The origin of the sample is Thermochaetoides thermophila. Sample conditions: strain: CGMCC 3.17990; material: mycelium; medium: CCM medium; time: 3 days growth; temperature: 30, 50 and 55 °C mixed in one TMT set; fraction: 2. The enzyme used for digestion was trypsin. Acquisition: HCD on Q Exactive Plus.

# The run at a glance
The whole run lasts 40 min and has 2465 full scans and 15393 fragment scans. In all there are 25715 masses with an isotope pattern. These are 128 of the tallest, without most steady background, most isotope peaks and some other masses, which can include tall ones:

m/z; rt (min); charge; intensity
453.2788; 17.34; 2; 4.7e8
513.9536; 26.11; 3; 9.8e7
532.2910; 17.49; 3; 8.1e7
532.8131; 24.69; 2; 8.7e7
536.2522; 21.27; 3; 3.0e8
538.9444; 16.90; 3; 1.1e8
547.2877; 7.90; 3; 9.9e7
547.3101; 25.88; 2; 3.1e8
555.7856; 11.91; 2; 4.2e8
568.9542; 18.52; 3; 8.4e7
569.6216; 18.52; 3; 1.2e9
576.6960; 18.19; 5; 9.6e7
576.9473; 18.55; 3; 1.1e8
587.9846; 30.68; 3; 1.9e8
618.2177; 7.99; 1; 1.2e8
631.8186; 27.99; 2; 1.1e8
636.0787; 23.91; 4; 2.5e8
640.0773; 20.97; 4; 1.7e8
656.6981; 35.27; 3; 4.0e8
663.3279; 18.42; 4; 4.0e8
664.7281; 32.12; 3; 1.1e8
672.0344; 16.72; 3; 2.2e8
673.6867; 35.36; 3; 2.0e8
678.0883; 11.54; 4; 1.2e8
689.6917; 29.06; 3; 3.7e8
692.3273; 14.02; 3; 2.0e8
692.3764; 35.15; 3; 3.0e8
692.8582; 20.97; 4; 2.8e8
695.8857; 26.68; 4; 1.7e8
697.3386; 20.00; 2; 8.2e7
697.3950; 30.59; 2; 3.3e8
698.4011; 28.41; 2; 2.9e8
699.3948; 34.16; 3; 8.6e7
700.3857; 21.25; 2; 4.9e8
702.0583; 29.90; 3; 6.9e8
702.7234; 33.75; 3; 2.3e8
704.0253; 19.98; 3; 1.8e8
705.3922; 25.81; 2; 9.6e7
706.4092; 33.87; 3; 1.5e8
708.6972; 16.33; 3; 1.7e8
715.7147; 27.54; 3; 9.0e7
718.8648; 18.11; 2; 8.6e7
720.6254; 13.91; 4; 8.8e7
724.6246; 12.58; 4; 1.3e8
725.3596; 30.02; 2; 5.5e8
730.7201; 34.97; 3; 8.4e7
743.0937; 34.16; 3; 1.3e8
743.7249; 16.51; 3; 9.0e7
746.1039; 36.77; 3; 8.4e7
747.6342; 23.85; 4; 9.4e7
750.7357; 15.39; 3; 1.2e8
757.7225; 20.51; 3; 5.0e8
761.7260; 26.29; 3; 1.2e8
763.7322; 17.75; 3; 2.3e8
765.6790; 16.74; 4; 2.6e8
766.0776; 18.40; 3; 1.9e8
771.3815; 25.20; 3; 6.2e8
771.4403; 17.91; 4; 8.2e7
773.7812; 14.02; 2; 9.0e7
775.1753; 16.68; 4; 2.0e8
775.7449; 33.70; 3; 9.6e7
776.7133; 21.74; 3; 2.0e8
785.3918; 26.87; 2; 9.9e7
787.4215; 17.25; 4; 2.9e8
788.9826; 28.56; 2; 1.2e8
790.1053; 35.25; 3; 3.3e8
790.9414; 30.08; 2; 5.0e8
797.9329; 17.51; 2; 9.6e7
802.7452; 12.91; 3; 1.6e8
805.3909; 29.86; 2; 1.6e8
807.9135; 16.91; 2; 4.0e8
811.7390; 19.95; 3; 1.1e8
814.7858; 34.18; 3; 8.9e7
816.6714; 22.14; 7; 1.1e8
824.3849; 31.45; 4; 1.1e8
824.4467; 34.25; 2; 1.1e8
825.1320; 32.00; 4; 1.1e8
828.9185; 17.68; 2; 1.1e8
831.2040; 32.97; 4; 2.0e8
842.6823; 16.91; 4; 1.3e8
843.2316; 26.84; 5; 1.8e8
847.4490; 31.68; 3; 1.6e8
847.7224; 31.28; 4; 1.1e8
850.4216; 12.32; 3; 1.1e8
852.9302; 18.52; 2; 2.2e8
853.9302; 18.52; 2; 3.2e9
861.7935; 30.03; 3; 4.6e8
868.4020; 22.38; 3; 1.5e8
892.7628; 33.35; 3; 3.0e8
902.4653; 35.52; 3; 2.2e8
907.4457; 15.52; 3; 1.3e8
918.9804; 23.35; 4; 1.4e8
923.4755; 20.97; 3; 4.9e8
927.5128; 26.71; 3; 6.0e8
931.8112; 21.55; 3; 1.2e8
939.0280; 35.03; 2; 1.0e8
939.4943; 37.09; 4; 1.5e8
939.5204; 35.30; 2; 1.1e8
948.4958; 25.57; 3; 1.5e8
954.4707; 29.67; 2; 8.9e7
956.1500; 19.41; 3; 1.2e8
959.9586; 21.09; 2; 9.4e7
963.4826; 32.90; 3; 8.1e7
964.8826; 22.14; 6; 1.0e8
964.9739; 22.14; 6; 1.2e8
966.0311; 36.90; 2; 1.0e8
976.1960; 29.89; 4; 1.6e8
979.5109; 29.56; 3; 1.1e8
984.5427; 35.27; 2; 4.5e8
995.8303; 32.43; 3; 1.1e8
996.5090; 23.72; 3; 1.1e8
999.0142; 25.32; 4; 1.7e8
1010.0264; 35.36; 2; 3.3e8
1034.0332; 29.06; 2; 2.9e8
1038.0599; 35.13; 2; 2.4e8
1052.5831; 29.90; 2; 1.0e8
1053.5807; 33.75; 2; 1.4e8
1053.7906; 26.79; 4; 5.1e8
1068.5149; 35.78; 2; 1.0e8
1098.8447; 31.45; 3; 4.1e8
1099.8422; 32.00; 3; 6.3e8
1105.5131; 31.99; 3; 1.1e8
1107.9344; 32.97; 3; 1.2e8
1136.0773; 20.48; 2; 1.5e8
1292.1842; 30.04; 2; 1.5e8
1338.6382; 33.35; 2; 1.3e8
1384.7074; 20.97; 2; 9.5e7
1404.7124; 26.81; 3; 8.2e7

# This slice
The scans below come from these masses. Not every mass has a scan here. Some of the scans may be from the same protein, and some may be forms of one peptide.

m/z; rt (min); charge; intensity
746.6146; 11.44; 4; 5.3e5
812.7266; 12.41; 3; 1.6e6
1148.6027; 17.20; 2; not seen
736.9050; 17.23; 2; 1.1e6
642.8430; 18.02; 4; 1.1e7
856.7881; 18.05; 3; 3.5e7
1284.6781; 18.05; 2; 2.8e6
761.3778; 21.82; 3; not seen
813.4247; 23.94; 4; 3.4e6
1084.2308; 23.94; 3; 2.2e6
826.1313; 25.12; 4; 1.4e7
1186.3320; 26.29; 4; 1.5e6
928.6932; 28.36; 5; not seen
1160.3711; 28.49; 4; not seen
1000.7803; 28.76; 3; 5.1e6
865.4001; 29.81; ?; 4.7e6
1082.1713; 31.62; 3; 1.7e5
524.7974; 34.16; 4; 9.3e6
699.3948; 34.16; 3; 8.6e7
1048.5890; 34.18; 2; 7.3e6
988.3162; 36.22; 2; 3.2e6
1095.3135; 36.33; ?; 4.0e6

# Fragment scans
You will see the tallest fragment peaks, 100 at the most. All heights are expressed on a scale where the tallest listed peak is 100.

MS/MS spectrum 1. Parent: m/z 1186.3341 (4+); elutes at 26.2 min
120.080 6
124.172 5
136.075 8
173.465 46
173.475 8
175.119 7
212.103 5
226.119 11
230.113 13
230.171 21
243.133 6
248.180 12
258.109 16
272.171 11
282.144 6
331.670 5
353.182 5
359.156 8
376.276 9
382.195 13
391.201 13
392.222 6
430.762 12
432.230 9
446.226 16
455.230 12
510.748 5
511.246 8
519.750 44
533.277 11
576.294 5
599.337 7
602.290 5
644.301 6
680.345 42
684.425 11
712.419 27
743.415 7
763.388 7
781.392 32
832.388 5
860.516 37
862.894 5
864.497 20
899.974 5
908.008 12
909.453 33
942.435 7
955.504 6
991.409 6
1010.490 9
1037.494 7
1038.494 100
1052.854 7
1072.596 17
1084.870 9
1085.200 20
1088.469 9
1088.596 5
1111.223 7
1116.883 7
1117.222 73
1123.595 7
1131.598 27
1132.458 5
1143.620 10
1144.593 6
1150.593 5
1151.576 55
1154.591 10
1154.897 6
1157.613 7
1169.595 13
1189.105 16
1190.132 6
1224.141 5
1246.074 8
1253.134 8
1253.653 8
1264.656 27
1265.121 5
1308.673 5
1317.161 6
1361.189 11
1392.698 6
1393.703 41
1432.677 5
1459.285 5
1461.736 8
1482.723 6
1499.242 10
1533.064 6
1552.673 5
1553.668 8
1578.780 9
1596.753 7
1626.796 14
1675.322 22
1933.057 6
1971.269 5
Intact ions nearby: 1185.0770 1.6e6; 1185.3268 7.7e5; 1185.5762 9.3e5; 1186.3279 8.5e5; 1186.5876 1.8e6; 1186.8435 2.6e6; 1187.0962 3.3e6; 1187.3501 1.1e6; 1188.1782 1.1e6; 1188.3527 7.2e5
Candidates, best first:
  [TMT6plex]-SDTFTQEIIEPPSAGGYSQQDSSC[Carbamidomethyl]LSPNSK[TMT6plex]PDSGSK[TMT6plex]PR, fairly high
Source protein: Uncharacterized protein (CTHT_0003400, G0RZL7, Chaetomium thermophilum)
Explained peaks:
175.12,y1+
272.17,y2+
860.52,y6+
430.76,y6++
1072.60,y8+
864.50,y12++
908.01,y13++
1131.60,y17++
1189.11,y18++
1253.13,y19++
1317.16,y20++
1499.24,y24++
1626.80,y27++
1084.87,y27+++
1675.32,y28++
1117.22,y28+++
432.23,b2+
533.28,b3+
680.35,b4+
781.39,b5+
909.45,b6+
1038.49,b7+
1151.58,b8+
1264.66,b9+
1393.70,b10+
1461.74,y23-H2O++
763.39,b5-H2O+
212.10,int PN
230.11,int TQ
243.13,int EI
258.11,int QE
282.14,int PPS
353.18,int PPSA
359.16,int TQE
120.08,imm F
136.08,imm Y
230.17,cleaved tag
1085.20,y27+++ 13C

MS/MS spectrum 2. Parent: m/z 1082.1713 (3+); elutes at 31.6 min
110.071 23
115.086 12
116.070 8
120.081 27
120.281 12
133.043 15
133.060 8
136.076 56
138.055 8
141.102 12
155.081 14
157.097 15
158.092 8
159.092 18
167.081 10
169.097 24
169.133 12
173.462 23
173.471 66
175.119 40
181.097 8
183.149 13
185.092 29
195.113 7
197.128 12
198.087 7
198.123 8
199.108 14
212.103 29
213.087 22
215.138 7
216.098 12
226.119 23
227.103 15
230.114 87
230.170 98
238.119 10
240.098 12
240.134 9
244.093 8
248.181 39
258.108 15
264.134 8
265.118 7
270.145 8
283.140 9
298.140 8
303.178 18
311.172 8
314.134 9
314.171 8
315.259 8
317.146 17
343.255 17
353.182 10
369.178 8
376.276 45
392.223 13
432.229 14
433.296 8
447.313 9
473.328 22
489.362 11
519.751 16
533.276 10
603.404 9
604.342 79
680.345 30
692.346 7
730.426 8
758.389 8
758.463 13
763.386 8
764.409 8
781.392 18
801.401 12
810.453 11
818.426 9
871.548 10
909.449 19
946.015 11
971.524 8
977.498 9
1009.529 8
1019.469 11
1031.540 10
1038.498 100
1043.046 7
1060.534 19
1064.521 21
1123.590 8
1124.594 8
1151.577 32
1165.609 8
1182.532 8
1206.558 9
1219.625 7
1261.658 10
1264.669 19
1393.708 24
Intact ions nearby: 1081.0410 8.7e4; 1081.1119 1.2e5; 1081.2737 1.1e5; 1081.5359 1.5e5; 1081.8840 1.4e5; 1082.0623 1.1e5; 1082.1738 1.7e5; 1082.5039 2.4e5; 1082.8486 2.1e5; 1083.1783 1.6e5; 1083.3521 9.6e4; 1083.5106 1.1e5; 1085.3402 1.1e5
Relative to scan 1, this peptide measures about 1497.82 Da lighter. The peaks in common include scan 1's b3+, b4+, b5+, b6+, b7+, b8+, b9+ and b10+.
Candidates, best first:
  [TMT6plex]-SDTFTQEIIEPPSAGGYSQQDSSC[Carbamidomethyl]LSPN, fairly high
Source protein: Uncharacterized protein (CTHT_0003400, G0RZL7, Chaetomium thermophilum)
Explained peaks:
133.06,y1+
230.11,y2+
317.15,y3+
432.23,b2+
533.28,b3+
680.35,b4+
781.39,b5+
909.45,b6+
1038.50,b7+
1151.58,b8+
1264.67,b9+
1393.71,b10+
212.10,y2-H2O+
213.09,y2-NH3+
763.39,b5-H2O+
1123.59,a8+
198.09,int SAG-H2O
216.10,int SAG
353.18,int PPSA
120.08,imm F
133.04,imm C(cam)
136.08,imm Y
230.17,cleaved tag
1124.59,a8+ 13C

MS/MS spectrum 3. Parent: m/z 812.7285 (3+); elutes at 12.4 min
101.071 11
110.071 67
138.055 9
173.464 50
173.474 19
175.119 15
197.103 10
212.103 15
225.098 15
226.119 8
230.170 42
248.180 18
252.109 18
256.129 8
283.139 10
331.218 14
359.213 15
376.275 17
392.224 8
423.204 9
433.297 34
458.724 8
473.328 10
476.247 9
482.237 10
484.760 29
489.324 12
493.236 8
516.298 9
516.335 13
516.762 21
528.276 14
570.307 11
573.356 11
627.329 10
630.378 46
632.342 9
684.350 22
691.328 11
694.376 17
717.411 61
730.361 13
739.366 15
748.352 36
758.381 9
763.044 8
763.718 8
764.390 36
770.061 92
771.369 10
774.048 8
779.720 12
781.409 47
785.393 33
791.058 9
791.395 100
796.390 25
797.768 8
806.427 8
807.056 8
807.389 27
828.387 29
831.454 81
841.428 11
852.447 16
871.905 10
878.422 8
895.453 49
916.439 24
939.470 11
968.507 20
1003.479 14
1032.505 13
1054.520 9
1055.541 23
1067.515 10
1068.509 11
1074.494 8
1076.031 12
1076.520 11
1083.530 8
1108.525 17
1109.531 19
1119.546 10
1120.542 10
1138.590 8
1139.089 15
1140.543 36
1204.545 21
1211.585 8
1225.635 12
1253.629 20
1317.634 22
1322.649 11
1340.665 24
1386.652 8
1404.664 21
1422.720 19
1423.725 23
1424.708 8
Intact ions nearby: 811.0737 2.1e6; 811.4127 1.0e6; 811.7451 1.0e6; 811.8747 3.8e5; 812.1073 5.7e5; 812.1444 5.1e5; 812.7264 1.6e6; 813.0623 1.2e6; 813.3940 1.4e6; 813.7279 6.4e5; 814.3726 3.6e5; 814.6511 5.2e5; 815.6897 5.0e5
Candidates, best first:
  [TMT6plex]-EM[Oxidation]QGGPASGSGLSHNSGGM[Oxidation]GK[TMT6plex], high
Source protein: Ras-like protein (CTHT_0039070, G0S3W0, Chaetomium thermophilum)
Explained peaks:
376.28,y1+
433.30,y2+
694.38,y5+
781.41,y6+
895.45,y7+
1032.51,y8+
516.76,y8++
1119.55,y9+
796.39,y15++
359.21,b1+
691.33,b4+
748.35,b5+
916.44,b7+
1003.48,b8+
1204.55,b11+
1317.63,b12+
1404.66,b13+
771.37,b14++
828.39,b15++
871.91,b16++
516.34,y3-CH4SO+
573.36,y4-CH4SO+
630.38,y5-CH4SO+
717.41,y6-CH4SO+
764.39,y6-NH3+
831.45,y7-CH4SO+
878.42,y7-NH3+
968.51,y8-CH4SO+
484.76,y8-CH4SO++
1055.54,y9-CH4SO+
570.31,b3-CH4SO+
627.33,b4-CH4SO+
684.35,b5-CH4SO+
852.45,b7-CH4SO+
939.47,b8-CH4SO+
1083.53,b10-CH4SO+
1140.54,b11-CH4SO+
1253.63,b12-CH4SO+
1340.67,b13-CH4SO+
1386.65,b13-H2O+
331.22,a1+
791.40,precursor-CH4SO+++
807.06,precursor-NH3+++
212.10,int GGP
226.12,int GPA
256.13,int PAS
283.14,int GGPA
101.07,imm Q
110.07,imm H
230.17,cleaved tag
1120.54,y9+ 13C

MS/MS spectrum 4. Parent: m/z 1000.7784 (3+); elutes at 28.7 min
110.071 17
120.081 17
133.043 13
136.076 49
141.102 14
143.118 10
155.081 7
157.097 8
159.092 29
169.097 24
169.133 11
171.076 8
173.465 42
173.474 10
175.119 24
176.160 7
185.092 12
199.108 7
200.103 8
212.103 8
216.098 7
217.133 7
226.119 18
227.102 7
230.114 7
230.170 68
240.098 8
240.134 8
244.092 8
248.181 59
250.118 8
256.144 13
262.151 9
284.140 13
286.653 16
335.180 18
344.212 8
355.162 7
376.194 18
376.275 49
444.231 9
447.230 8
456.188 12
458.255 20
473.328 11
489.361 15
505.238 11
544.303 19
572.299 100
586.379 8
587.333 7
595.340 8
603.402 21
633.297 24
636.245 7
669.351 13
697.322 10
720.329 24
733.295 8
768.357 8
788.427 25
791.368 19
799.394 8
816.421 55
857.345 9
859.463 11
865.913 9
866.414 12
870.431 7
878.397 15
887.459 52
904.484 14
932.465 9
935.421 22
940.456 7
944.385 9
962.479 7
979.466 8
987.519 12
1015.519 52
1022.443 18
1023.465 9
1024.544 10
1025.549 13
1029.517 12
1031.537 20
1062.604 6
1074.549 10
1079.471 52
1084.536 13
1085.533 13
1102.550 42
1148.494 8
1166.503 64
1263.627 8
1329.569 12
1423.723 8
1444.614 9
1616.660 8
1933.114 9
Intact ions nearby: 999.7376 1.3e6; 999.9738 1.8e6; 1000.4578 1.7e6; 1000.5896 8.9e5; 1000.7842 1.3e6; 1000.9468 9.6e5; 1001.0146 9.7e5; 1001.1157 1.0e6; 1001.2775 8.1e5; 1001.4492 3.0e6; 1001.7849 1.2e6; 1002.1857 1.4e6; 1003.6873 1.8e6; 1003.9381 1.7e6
Candidates, best first:
  [TMT6plex]-NNNPFAQSPWGDNYSGSGSASGAENSR, high
Source protein: UBX domain-containing protein (CTHT_0055830, G0SC40, Chaetomium thermophilum)
Explained peaks:
175.12,y1+
262.15,y2+
376.19,y3+
505.24,y4+
633.30,y6+
720.33,y7+
791.37,y8+
878.40,y9+
935.42,y10+
1022.44,y11+
1079.47,y12+
1166.50,y13+
1329.57,y14+
344.21,b1+
458.26,b2+
572.30,b3+
669.35,b4+
816.42,b5+
887.46,b6+
1015.52,b7+
1102.55,b8+
1148.49,y13-H2O+
799.39,b5-NH3+
870.43,b6-NH3+
1084.54,b8-H2O+
1085.53,b8-NH3+
544.30,a3+
788.43,a5+
859.46,a6+
987.52,a7+
1074.55,a8+
157.10,int SP-CO
185.09,int SP
200.10,int AQ
212.10,int NP
216.10,int QS
244.09,int EN
256.14,int PW-CO
284.14,int PW
456.19,int PWGD
733.30,int PWGDNY
120.08,imm F
136.08,imm Y
159.09,imm W
230.17,cleaved tag

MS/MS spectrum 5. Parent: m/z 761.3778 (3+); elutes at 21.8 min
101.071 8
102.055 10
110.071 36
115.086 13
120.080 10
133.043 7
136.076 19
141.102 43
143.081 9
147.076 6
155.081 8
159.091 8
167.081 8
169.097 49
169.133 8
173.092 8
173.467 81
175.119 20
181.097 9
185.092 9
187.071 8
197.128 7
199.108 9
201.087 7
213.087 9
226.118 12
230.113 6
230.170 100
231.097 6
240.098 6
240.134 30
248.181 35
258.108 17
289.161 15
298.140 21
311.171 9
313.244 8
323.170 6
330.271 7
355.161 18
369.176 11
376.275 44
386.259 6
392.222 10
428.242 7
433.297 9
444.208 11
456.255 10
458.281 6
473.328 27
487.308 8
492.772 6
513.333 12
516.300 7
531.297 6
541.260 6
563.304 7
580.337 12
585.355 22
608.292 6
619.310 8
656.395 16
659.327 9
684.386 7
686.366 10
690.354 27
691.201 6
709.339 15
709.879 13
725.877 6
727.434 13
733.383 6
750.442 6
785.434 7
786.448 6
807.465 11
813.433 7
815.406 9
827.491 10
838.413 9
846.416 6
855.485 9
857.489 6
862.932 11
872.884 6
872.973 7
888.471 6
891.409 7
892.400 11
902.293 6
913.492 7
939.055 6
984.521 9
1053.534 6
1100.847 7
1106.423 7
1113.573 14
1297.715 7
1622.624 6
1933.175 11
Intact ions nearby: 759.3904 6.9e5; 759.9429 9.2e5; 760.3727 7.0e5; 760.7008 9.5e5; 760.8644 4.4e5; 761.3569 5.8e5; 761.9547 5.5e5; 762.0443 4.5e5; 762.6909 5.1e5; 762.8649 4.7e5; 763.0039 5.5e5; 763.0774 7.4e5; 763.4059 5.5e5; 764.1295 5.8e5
Candidates, best first:
  [TMT6plex]-AAAAAAAQEEPVEEEAAPAEQ, fairly high
Source protein: 40S ribosomal protein S3 (CTHT_0026360, G0S6I7, Chaetomium thermophilum)
Explained peaks:
147.08,y1+
444.21,y4+
585.36,b5+
656.40,b6+
727.43,b7+
855.49,b8+
984.52,b9+
1113.57,b10+
258.11,y2-H2O+
827.49,a8+
101.07,imm Q
102.06,imm E
230.17,cleaved tag

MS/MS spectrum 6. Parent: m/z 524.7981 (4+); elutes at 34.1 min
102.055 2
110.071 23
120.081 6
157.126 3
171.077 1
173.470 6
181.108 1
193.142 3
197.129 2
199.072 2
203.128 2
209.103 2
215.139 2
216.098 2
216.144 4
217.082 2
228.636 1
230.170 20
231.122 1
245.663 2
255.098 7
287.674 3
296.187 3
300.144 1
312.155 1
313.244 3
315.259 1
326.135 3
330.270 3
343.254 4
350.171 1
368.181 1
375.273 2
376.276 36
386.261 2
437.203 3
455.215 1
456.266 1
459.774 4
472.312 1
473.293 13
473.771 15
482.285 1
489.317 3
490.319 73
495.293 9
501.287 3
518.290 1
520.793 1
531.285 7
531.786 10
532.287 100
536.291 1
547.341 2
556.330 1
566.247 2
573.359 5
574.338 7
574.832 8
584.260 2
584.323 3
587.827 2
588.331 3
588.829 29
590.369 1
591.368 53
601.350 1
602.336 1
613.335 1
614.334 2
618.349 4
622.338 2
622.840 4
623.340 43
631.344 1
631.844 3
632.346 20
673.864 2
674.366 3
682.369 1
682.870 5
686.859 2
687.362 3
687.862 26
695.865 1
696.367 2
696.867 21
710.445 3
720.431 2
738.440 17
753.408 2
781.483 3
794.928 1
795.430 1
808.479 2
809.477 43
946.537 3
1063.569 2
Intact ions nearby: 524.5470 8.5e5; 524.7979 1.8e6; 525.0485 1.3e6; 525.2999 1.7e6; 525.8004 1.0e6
Candidates, best first:
  [TMT6plex]-LFTFAHN[Deamidated]LSEITNK[TMT6plex] with an M+2 precursor, fairly high
Source protein: Uncharacterized protein (CTHT_0009840, G0S0F5, Chaetomium thermophilum)
Explained peaks:
376.28,y1+
245.66,y2++
296.19,y3++
343.25,b1+
490.32,b2+
591.37,b3+
738.44,b4+
809.48,b5+
946.54,b6+
473.77,b6++
531.29,b7++
587.83,b8++
631.34,b9++
695.87,b10++
473.29,y2-NH3+
574.34,y3-NH3+
287.67,y3-NH3++
472.31,b2-H2O+
573.36,b3-H2O+
720.43,b4-H2O+
622.34,b9-H2O++
686.86,b10-H2O++
315.26,a1+
710.45,a4+
781.48,a5+
181.11,int AH-CO
197.13,int IT-H2O
199.07,int SE-H2O
209.10,int AH
215.14,int IT
216.10,int TN
217.08,int SE
102.06,imm E
110.07,imm H
120.08,imm F
230.17,cleaved tag
531.79,b7++ 13C
532.29,b7++ 13C2
588.33,b8++ 13C
588.83,b8++ 13C2
622.84,b9-H2O++ 13C
623.34,b9-H2O++ 13C2
631.84,b9++ 13C
632.35,b9++ 13C2
687.36,b10-H2O++ 13C
687.86,b10-H2O++ 13C2
696.37,b10++ 13C
696.87,b10++ 13C2

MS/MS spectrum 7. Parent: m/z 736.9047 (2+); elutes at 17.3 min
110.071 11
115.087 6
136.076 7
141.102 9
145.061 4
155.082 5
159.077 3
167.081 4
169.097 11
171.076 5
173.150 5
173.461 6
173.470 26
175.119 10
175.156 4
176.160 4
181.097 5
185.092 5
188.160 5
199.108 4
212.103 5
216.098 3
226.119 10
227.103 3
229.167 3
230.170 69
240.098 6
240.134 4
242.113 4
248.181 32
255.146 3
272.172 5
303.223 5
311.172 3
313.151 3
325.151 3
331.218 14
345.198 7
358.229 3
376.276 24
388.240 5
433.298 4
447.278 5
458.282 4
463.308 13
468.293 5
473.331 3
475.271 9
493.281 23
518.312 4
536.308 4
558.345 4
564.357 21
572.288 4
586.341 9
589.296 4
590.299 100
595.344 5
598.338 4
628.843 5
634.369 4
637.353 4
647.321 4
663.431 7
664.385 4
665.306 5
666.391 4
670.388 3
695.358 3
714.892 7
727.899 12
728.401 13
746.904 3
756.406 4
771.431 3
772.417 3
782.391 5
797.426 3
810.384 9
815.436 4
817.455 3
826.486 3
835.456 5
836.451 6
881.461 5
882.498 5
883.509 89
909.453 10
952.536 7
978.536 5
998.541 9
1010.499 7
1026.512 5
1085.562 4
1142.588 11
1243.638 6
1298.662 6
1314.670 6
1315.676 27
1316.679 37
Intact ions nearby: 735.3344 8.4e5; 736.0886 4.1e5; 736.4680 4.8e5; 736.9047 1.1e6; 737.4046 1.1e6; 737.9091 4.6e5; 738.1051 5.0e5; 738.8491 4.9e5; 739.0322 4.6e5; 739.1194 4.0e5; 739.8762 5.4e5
Candidates, best first:
  [TMT6plex]-TGSN[Deamidated]GYVTSK[TMT6plex], high
Source protein: SH3b domain-containing protein (CTHT_0004310, G0RZV2, Chaetomium thermophilum)
Explained peaks:
376.28,y1+
463.31,y2+
564.36,y3+
663.43,y4+
826.49,y5+
883.51,y6+
998.54,y7+
1085.56,y8+
1142.59,y9+
331.22,b1+
388.24,b2+
475.27,b3+
590.30,b4+
647.32,b5+
810.38,b6+
909.45,b7+
1010.50,b8+
572.29,b4-H2O+
303.22,a1+
447.28,a3+
782.39,a6+
881.46,a7+
727.90,precursor-H2O++
145.06,int GS
136.08,imm Y
230.17,cleaved tag
728.40,precursor-H2O++ 13C

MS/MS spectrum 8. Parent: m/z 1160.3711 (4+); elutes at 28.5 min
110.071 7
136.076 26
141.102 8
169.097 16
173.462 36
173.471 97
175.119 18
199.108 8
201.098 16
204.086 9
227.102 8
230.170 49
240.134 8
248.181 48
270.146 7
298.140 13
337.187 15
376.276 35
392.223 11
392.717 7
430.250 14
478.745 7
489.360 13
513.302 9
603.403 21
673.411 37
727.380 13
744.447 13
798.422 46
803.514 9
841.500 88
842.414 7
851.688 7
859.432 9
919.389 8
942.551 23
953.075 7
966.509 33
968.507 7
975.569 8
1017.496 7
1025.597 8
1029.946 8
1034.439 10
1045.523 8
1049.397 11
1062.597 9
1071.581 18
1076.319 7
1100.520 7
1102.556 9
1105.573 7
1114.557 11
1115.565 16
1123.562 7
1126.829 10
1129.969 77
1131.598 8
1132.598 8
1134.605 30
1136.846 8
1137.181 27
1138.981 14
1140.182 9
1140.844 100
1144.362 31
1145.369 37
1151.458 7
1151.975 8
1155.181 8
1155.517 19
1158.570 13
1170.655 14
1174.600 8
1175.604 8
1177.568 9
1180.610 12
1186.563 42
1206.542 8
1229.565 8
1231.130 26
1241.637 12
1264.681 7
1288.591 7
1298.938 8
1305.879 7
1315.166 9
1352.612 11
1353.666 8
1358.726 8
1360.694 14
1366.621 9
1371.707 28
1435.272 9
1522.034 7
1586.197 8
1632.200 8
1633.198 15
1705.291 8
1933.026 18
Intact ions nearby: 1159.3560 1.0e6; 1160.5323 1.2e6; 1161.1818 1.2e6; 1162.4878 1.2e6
Candidates, best first:
  [TMT6plex]-AEPEAAPAPAPEPATEEDK[TMT6plex]TPALPAETAASVVETPAPAEK[TMT6plex], fairly high
Source protein: Uncharacterized protein (CTHT_0052820, G0SDS5, Chaetomium thermophilum)
Explained peaks:
376.28,y1+
673.41,y4+
744.45,y5+
841.50,y6+
942.55,y7+
1071.58,y8+
1170.66,y9+
430.25,b2+
727.38,b5+
798.42,b6+
966.51,b8+
1134.61,b10+
1360.69,b12+
1180.61,b19++
1231.13,b20++
1315.17,b22++
1371.71,b23++
1131.60,y21-NH3++
240.13,int AAP
270.15,int PAT
298.14,int PEA
337.19,int APAP
230.17,cleaved tag

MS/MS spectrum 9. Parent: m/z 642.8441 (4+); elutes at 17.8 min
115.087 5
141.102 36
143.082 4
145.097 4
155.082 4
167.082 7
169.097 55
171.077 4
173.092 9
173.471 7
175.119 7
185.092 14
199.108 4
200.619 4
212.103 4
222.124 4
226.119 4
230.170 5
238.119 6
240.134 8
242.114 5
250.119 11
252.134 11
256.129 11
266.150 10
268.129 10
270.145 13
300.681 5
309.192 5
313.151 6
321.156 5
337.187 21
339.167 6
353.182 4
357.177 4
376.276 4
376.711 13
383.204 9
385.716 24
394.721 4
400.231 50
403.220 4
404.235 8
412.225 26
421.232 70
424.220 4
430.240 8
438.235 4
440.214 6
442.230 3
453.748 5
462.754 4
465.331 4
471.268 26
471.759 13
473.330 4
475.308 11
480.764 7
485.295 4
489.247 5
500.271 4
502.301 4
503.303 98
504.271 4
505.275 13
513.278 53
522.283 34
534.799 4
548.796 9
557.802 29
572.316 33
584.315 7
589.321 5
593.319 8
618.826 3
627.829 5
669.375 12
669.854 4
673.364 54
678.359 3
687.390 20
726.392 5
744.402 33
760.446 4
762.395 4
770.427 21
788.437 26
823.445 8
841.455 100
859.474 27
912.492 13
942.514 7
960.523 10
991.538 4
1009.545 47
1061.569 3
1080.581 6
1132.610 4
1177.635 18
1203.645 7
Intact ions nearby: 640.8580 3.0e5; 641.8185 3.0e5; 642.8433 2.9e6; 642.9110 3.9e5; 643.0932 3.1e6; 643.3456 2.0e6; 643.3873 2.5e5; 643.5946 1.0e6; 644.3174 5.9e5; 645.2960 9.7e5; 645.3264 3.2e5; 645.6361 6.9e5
Candidates, best first:
  [TMT6plex]-SSVPSTATTAASTPAPAPATTAPAGR, high
Source protein: Uncharacterized protein (CTHT_0009840, G0S0F5, Chaetomium thermophilum)
Explained peaks:
175.12,y1+
400.23,y4+
200.62,y4++
471.27,y5+
572.32,y6+
673.36,y7+
337.19,y7++
744.40,y8+
841.46,y9+
421.23,y9++
912.49,y10+
1009.55,y11+
505.28,y11++
1080.58,y12+
1177.64,y13+
589.32,y13++
404.24,b2+
503.30,b3+
687.39,b5+
788.44,b6+
859.47,b7+
960.52,b8+
1061.57,b9+
1132.61,b10+
1203.65,b11+
383.20,y4-NH3+
726.39,y8-H2O+
823.45,y9-H2O+
412.23,y9-H2O++
991.54,y11-H2O+
485.30,b3-H2O+
669.38,b5-H2O+
770.43,b6-H2O+
942.51,b8-H2O+
475.31,a3+
760.45,a6+
115.09,int AA-CO
141.10,int PA-CO
143.08,int AA
145.10,int TA-CO
155.08,int TA-H2O
167.08,int PS-H2O
169.10,int PA
173.09,int TA
185.09,int PS
199.11,int TP
226.12,int PAG
240.13,int APA
252.13,int TPA-H2O
266.15,int PAP
270.15,int TPA
357.18,int PSTA
438.24,int PAPAT
442.23,int PATTA
230.17,cleaved tag

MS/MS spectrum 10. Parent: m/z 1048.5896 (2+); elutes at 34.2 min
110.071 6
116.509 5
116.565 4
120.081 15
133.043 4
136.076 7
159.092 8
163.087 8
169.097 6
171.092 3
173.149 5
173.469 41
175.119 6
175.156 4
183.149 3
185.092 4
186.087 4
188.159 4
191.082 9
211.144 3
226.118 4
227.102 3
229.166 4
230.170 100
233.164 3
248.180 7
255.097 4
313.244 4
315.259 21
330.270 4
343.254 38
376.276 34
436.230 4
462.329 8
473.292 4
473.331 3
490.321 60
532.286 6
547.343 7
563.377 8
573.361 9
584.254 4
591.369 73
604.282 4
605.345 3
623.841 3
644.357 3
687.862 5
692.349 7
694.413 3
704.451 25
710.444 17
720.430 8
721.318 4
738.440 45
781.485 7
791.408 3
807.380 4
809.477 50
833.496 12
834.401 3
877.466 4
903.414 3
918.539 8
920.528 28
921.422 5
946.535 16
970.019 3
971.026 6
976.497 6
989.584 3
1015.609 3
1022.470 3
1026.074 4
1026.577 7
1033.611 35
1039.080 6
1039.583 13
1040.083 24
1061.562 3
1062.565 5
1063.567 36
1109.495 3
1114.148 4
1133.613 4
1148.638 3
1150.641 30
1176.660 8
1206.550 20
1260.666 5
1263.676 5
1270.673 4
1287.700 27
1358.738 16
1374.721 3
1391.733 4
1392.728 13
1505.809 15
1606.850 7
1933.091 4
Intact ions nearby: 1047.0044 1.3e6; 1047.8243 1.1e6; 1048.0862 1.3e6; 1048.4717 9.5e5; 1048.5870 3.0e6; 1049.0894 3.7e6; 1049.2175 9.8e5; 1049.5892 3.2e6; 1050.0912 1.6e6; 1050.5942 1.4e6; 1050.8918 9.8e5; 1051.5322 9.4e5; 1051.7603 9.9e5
Candidates, best first:
  [TMT6plex]-LFTFAHN[Deamidated]LSEITNK[TMT6plex] with an M+2 precursor, fairly high
Source protein: Uncharacterized protein (CTHT_0009840, G0S0F5, Chaetomium thermophilum)
Explained peaks:
376.28,y1+
704.45,y4+
833.50,y5+
920.53,y6+
1033.61,y7+
1148.64,y8+
343.25,b1+
490.32,b2+
591.37,b3+
738.44,b4+
809.48,b5+
946.54,b6+
1061.56,b7+
473.29,y2-NH3+
1015.61,y7-H2O+
573.36,b3-H2O+
720.43,b4-H2O+
315.26,a1+
462.33,a2+
563.38,a3+
710.44,a4+
781.49,a5+
918.54,a6+
1039.08,precursor-NH3++
110.07,imm H
120.08,imm F
230.17,cleaved tag
1039.58,precursor-NH3++ 13C
1040.08,precursor-NH3++ 13C2
1062.57,b7+ 13C
1063.57,b7+ 13C2

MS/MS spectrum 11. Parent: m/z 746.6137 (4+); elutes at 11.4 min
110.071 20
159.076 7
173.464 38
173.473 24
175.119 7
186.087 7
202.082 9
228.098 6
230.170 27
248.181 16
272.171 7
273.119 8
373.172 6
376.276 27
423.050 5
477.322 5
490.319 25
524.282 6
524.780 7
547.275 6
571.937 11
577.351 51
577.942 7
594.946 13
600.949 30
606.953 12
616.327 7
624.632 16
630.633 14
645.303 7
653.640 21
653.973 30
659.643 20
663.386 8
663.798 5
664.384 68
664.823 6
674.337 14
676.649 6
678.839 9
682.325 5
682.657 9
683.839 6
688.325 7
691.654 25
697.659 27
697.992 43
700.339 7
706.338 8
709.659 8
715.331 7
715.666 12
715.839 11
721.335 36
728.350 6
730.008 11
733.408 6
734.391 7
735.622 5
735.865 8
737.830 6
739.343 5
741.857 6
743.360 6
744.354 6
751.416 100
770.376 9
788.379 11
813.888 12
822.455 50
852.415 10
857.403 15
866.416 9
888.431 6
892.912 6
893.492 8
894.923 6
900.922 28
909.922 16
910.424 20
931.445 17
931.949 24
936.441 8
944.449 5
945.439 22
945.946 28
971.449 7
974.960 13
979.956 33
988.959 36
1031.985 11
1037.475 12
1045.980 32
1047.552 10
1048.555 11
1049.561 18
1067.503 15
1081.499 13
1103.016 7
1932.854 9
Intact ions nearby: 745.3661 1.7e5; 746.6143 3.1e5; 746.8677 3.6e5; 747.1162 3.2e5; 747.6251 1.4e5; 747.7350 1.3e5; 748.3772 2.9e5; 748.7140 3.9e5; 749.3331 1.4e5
Candidates, best first:
  [TMT6plex]-DRDGDRAPSEAASSSSASNAASSSNK[TMT6plex], high
Source protein: Uncharacterized protein (CTHT_0067160, G0SGQ2, Chaetomium thermophilum)
Explained peaks:
376.28,y1+
490.32,y2+
577.35,y3+
664.38,y4+
751.42,y5+
822.46,y6+
893.49,y7+
936.44,y18++
616.33,b3+
788.38,b5+
664.82,b10++
700.34,b11++
735.87,b12++
866.42,b15++
577.94,b15+++
909.92,b16++
606.95,b16+++
945.44,b17++
630.63,b17+++
988.96,b18++
659.64,b18+++
1045.98,b19++
697.66,b19+++
1081.50,b20++
721.34,b20+++
733.41,y5-H2O+
734.39,y5-NH3+
813.89,b14-H2O++
857.40,b15-H2O++
900.92,b16-H2O++
979.96,b18-H2O++
1037.48,b19-NH3++
159.08,int AS
186.09,int NA
202.08,int SN
273.12,int ASN
230.17,cleaved tag
697.99,b19+++ 13C
910.42,b16++ 13C
945.95,b17++ 13C

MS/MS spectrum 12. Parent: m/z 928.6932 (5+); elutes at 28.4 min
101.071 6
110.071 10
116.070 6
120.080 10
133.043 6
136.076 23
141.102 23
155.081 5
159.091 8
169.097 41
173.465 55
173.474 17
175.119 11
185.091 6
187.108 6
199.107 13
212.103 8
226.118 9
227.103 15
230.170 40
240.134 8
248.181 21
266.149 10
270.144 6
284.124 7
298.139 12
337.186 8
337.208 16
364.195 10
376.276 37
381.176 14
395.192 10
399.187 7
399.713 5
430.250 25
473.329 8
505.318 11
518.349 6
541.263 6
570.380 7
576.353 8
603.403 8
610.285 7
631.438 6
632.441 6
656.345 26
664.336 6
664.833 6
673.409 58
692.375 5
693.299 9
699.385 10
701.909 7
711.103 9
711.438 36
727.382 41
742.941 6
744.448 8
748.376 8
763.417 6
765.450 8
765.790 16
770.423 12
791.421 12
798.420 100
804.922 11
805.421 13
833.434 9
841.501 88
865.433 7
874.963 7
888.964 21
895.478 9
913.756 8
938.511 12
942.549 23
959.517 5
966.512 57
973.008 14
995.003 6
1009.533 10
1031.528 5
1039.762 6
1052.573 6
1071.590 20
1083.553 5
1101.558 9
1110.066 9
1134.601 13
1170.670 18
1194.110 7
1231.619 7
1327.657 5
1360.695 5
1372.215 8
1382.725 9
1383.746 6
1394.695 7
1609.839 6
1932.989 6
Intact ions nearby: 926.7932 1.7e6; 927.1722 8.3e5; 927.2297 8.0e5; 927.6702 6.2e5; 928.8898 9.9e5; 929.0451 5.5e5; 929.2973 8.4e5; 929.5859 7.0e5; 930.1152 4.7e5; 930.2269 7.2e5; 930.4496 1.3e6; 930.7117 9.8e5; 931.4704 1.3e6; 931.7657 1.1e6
Candidates, best first:
  [TMT6plex]-AEPEAAPAPAPEPATEEDK[TMT6plex]TPALPAETAASVVETPAPAEK[TMT6plex] with an M+1 precursor, fairly high
Source protein: Uncharacterized protein (CTHT_0052820, G0SDS5, Chaetomium thermophilum)
Explained peaks:
376.28,y1+
505.32,y2+
576.35,y3+
673.41,y4+
337.21,y4++
744.45,y5+
841.50,y6+
942.55,y7+
1071.59,y8+
430.25,b2+
656.35,b4+
727.38,b5+
798.42,b6+
895.48,b7+
966.51,b8+
1134.60,b10+
1360.70,b12+
699.39,a5+
770.42,a6+
938.51,a8+
240.13,int AAP
266.15,int PAP
270.14,int PAT
298.14,int PEA
337.19,int APAP
395.19,int PAPE
399.19,int EPAT
541.26,int PAETAA
230.17,cleaved tag

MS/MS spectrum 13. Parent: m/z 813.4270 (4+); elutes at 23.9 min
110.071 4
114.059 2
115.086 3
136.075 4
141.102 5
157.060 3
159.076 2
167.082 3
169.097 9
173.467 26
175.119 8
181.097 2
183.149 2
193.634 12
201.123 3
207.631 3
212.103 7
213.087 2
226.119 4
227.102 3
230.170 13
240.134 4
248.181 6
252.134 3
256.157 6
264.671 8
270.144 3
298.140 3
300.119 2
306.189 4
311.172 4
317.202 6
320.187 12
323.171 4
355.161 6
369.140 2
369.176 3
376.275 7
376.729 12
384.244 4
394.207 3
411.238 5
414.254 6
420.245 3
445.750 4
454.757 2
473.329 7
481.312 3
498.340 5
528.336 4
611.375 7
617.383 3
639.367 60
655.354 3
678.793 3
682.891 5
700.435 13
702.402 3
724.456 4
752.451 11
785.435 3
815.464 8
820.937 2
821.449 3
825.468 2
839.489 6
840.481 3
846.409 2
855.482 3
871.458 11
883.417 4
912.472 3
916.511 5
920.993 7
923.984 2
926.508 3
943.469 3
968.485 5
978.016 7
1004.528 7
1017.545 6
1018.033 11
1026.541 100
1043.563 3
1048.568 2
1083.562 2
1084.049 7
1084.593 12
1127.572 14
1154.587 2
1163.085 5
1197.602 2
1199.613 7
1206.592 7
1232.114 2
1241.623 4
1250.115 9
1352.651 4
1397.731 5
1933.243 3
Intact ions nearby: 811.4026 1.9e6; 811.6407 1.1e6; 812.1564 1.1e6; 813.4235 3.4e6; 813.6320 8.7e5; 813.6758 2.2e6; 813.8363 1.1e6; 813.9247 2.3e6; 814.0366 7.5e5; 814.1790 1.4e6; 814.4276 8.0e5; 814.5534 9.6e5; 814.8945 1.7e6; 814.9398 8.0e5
Candidates, best first:
  [TMT6plex]-SPPQISSASDPNVTSRPSEPATDTTPLLR, high
Source protein: PQ loop repeat protein (CTHT_0036560, G0S7E4, Chaetomium thermophilum)
Explained peaks:
175.12,y1+
498.34,y4+
700.44,y6+
815.46,y7+
916.51,y8+
1397.73,y13+
820.94,y15++
871.46,y16++
920.99,y17++
978.02,y18++
1026.54,y19++
1127.57,y21++
1163.09,y22++
1250.12,y24++
317.20,b1+
414.25,b2+
639.37,b4+
752.45,b5+
839.49,b6+
926.51,b7+
1084.59,b9+
1199.61,b10+
1084.05,b19++
481.31,y4-NH3+
912.47,y17-NH3++
1017.55,y19-H2O++
1018.03,y19-NH3++
1154.59,y22-NH3++
1197.60,y23-H2O++
611.38,a4+
724.46,a5+
141.10,int PA-CO
159.08,int SA
169.10,int PA
201.12,int IS
212.10,int PN
213.09,int DP
226.12,int PQ
227.10,int EP
252.13,int PAT-H2O
270.14,int PAT
298.14,int EPA
300.12,int SDP
311.17,int PNV
323.17,int PPQ
655.35,int PNVTSR
230.17,cleaved tag

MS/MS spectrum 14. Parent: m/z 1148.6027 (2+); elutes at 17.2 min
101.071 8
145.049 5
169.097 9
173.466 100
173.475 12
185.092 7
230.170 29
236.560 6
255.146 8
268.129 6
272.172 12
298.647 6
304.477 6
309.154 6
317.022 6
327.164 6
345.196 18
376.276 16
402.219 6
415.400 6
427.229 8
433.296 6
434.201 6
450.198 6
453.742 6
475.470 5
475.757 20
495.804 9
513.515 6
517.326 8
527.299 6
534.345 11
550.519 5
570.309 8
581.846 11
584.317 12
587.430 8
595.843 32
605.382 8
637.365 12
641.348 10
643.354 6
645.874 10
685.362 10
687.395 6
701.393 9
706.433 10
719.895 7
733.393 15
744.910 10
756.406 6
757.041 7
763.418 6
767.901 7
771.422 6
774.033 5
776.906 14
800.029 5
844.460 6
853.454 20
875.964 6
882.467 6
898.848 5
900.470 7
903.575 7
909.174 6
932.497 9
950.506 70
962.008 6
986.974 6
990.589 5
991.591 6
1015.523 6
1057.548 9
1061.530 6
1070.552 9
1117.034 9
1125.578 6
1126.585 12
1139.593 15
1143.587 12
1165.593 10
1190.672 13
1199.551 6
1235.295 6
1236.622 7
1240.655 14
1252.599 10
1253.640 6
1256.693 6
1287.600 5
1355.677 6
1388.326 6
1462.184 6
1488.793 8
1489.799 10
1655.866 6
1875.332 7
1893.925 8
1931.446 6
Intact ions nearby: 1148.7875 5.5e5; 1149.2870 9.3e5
Candidates, best first:
  [TMT6plex]-DGPAAGTTGVSTSSTATATGK[TMT6plex], high
Source protein: Cyclin dependent-like protein (CTHT_0002560, G0RZD3, Chaetomium thermophilum)
Explained peaks:
376.28,y1+
433.30,y2+
534.35,y3+
605.38,y4+
706.43,y5+
1240.66,y11+
1655.87,y16+
345.20,b1+
402.22,b2+
570.31,b4+
641.35,b5+
900.47,b8+
1143.59,b11+
517.33,y3-NH3+
1125.58,b11-H2O+
1139.59,precursor-H2O++
230.17,cleaved tag

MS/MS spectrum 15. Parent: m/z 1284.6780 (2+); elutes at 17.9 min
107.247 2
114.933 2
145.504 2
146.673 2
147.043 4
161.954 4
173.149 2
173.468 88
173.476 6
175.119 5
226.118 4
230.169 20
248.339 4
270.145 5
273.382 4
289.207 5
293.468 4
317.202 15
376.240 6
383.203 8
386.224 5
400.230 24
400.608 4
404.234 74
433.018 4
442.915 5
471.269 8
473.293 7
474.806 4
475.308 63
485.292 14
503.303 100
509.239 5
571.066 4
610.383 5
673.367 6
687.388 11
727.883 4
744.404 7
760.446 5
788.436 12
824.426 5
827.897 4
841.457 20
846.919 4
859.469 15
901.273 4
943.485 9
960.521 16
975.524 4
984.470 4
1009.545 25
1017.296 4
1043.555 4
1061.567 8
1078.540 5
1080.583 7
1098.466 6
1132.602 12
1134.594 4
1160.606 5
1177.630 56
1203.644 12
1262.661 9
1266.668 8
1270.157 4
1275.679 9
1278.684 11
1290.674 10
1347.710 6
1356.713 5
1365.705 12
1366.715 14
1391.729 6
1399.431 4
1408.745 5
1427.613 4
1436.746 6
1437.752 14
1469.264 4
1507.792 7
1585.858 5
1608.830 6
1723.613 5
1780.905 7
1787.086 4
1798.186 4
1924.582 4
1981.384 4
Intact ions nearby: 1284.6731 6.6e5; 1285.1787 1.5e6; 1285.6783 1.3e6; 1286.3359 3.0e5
Same neutral mass as scan 9, at another charge and at about the same time. Shared peaks include scan 9's y4+, y5+, y7+, y8+, y9+, y11+, y12+ and y13+.
Candidates, best first:
  [TMT6plex]-SSVPSTATTAASTPAPAPATTAPAGR, high
Source protein: Uncharacterized protein (CTHT_0009840, G0S0F5, Chaetomium thermophilum)
Explained peaks:
175.12,y1+
400.23,y4+
471.27,y5+
673.37,y7+
744.40,y8+
841.46,y9+
1009.55,y11+
1080.58,y12+
1177.63,y13+
1278.68,y14+
1365.71,y15+
1436.75,y16+
1507.79,y17+
1608.83,y18+
1780.91,y20+
317.20,b1+
404.23,b2+
503.30,b3+
687.39,b5+
788.44,b6+
859.47,b7+
960.52,b8+
1061.57,b9+
1132.60,b10+
1203.64,b11+
1290.67,b12+
1391.73,b13+
383.20,y4-NH3+
824.43,y9-NH3+
1160.61,y13-NH3+
1347.71,y15-H2O+
846.92,y19-NH3++
386.22,b2-H2O+
485.29,b3-H2O+
1043.56,b9-H2O+
289.21,a1+
376.24,a2+
475.31,a3+
760.45,a6+
1275.68,precursor-H2O++
226.12,int PAG
270.15,int TPA
230.17,cleaved tag
1366.72,y15+ 13C

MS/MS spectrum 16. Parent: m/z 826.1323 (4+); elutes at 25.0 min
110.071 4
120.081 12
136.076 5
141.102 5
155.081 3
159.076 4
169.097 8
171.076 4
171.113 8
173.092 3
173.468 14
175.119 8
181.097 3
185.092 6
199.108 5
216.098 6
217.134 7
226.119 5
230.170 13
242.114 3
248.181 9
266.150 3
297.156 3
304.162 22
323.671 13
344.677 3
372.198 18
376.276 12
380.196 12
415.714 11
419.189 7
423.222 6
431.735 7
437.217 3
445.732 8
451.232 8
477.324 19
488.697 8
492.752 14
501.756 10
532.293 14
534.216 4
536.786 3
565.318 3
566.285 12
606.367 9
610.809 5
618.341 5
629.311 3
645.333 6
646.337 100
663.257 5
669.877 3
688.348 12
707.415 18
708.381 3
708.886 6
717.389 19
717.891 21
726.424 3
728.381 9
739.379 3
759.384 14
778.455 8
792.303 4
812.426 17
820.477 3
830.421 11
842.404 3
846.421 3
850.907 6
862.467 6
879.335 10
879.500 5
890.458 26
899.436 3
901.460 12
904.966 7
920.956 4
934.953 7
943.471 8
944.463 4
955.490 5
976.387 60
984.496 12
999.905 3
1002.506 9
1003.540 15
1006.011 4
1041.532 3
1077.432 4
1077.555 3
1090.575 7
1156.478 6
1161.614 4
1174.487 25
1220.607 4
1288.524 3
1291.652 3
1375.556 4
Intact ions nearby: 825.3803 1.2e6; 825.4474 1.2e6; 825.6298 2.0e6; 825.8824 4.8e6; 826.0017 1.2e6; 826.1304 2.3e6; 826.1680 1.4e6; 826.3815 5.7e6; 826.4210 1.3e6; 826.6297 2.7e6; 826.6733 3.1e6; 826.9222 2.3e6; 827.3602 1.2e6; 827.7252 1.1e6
Candidates, best first:
  [TMT6plex]-TSNNPFLSATNTGTTSTSNPTPSEEDDER with an M+2 precursor, high
Source protein: WW domain-containing protein (CTHT_0008600, G0S036, Chaetomium thermophilum)
Explained peaks:
175.12,y1+
304.16,y2+
419.19,y3+
534.22,y4+
663.26,y5+
792.30,y6+
879.34,y7+
976.39,y8+
488.70,y8++
1077.43,y9+
1174.49,y10+
1288.52,y11+
1375.56,y12+
532.29,b3+
646.34,b4+
890.46,b6+
1003.54,b7+
1090.58,b8+
1161.61,b9+
1156.48,y10-H2O+
629.31,b4-NH3+
618.34,a4+
862.47,a6+
120.08,imm F
230.17,cleaved tag

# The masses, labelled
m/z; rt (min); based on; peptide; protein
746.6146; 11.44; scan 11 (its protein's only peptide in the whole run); [TMT6plex]-DRDGDRAPSEAASSSSASNAASSSNK[TMT6plex]; Uncharacterized protein (G0SGQ2) (rests on one peptide)
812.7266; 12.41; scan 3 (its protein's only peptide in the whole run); [TMT6plex]-EM[Oxidation]QGGPASGSGLSHNSGGM[Oxidation]GK[TMT6plex]; Ras-like protein (G0S3W0) (rests on one peptide)
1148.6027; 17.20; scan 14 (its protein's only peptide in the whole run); [TMT6plex]-DGPAAGTTGVSTSSTATATGK[TMT6plex]; Cyclin dependent-like protein (G0RZD3) (rests on one peptide)
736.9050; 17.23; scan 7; [TMT6plex]-TGSN[Deamidated]GYVTSK[TMT6plex]; SH3b domain-containing protein (G0RZV2)
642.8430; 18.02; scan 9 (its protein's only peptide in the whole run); [TMT6plex]-SSVPSTATTAASTPAPAPATTAPAGR; Uncharacterized protein (G0S0F5) (rests on one peptide)
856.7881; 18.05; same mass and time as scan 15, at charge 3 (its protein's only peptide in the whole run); [TMT6plex]-SSVPSTATTAASTPAPAPATTAPAGR; Uncharacterized protein (G0S0F5) (rests on one peptide)
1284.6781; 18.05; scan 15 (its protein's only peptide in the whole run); [TMT6plex]-SSVPSTATTAASTPAPAPATTAPAGR; Uncharacterized protein (G0S0F5) (rests on one peptide)
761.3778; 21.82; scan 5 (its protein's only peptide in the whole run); [TMT6plex]-AAAAAAAQEEPVEEEAAPAEQ; 40S ribosomal protein S3 (G0S6I7) (rests on one peptide)
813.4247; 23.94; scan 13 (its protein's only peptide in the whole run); [TMT6plex]-SPPQISSASDPNVTSRPSEPATDTTPLLR; PQ loop repeat protein (G0S7E4) (rests on one peptide)
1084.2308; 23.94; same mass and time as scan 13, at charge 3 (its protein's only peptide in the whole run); [TMT6plex]-SPPQISSASDPNVTSRPSEPATDTTPLLR; PQ loop repeat protein (G0S7E4) (rests on one peptide)
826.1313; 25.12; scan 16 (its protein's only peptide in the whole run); [TMT6plex]-TSNNPFLSATNTGTTSTSNPTPSEEDDER with an M+2 precursor; WW domain-containing protein (G0S036) (rests on one peptide)
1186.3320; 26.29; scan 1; [TMT6plex]-SDTFTQEIIEPPSAGGYSQQDSSC[Carbamidomethyl]LSPNSK[TMT6plex]PDSGSK[TMT6plex]PR; Uncharacterized protein (G0RZL7)
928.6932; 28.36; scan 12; [TMT6plex]-AEPEAAPAPAPEPATEEDK[TMT6plex]TPALPAETAASVVETPAPAEK[TMT6plex] with an M+1 precursor; Uncharacterized protein (G0SDS5)
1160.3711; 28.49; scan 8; [TMT6plex]-AEPEAAPAPAPEPATEEDK[TMT6plex]TPALPAETAASVVETPAPAEK[TMT6plex]; Uncharacterized protein (G0SDS5)
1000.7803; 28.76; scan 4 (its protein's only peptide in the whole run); [TMT6plex]-NNNPFAQSPWGDNYSGSGSASGAENSR; UBX domain-containing protein (G0SC40) (rests on one peptide)
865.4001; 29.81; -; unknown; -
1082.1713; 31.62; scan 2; [TMT6plex]-SDTFTQEIIEPPSAGGYSQQDSSC[Carbamidomethyl]LSPN; Uncharacterized protein (G0RZL7)
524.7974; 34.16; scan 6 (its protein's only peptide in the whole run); [TMT6plex]-LFTFAHN[Deamidated]LSEITNK[TMT6plex] with an M+2 precursor; Uncharacterized protein (G0S0F5) (rests on one peptide)
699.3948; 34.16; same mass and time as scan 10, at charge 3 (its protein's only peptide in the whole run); [TMT6plex]-LFTFAHN[Deamidated]LSEITNK[TMT6plex] with an M+2 precursor; Uncharacterized protein (G0S0F5) (rests on one peptide)
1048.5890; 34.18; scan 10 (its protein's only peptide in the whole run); [TMT6plex]-LFTFAHN[Deamidated]LSEITNK[TMT6plex] with an M+2 precursor; Uncharacterized protein (G0S0F5) (rests on one peptide)
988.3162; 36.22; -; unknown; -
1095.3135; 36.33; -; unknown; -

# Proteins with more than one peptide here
- Scans 1 and 2: 2 peptides of Uncharacterized protein (CTHT_0003400, G0RZL7, Chaetomium thermophilum). These scans cover residues 32-69 of its 374 residues.
- Scans 6, 9, 10 and 15: 2 peptides of Uncharacterized protein (CTHT_0009840, G0S0F5, Chaetomium thermophilum). These scans cover residues 8-21 and 224-249 of its 294 residues.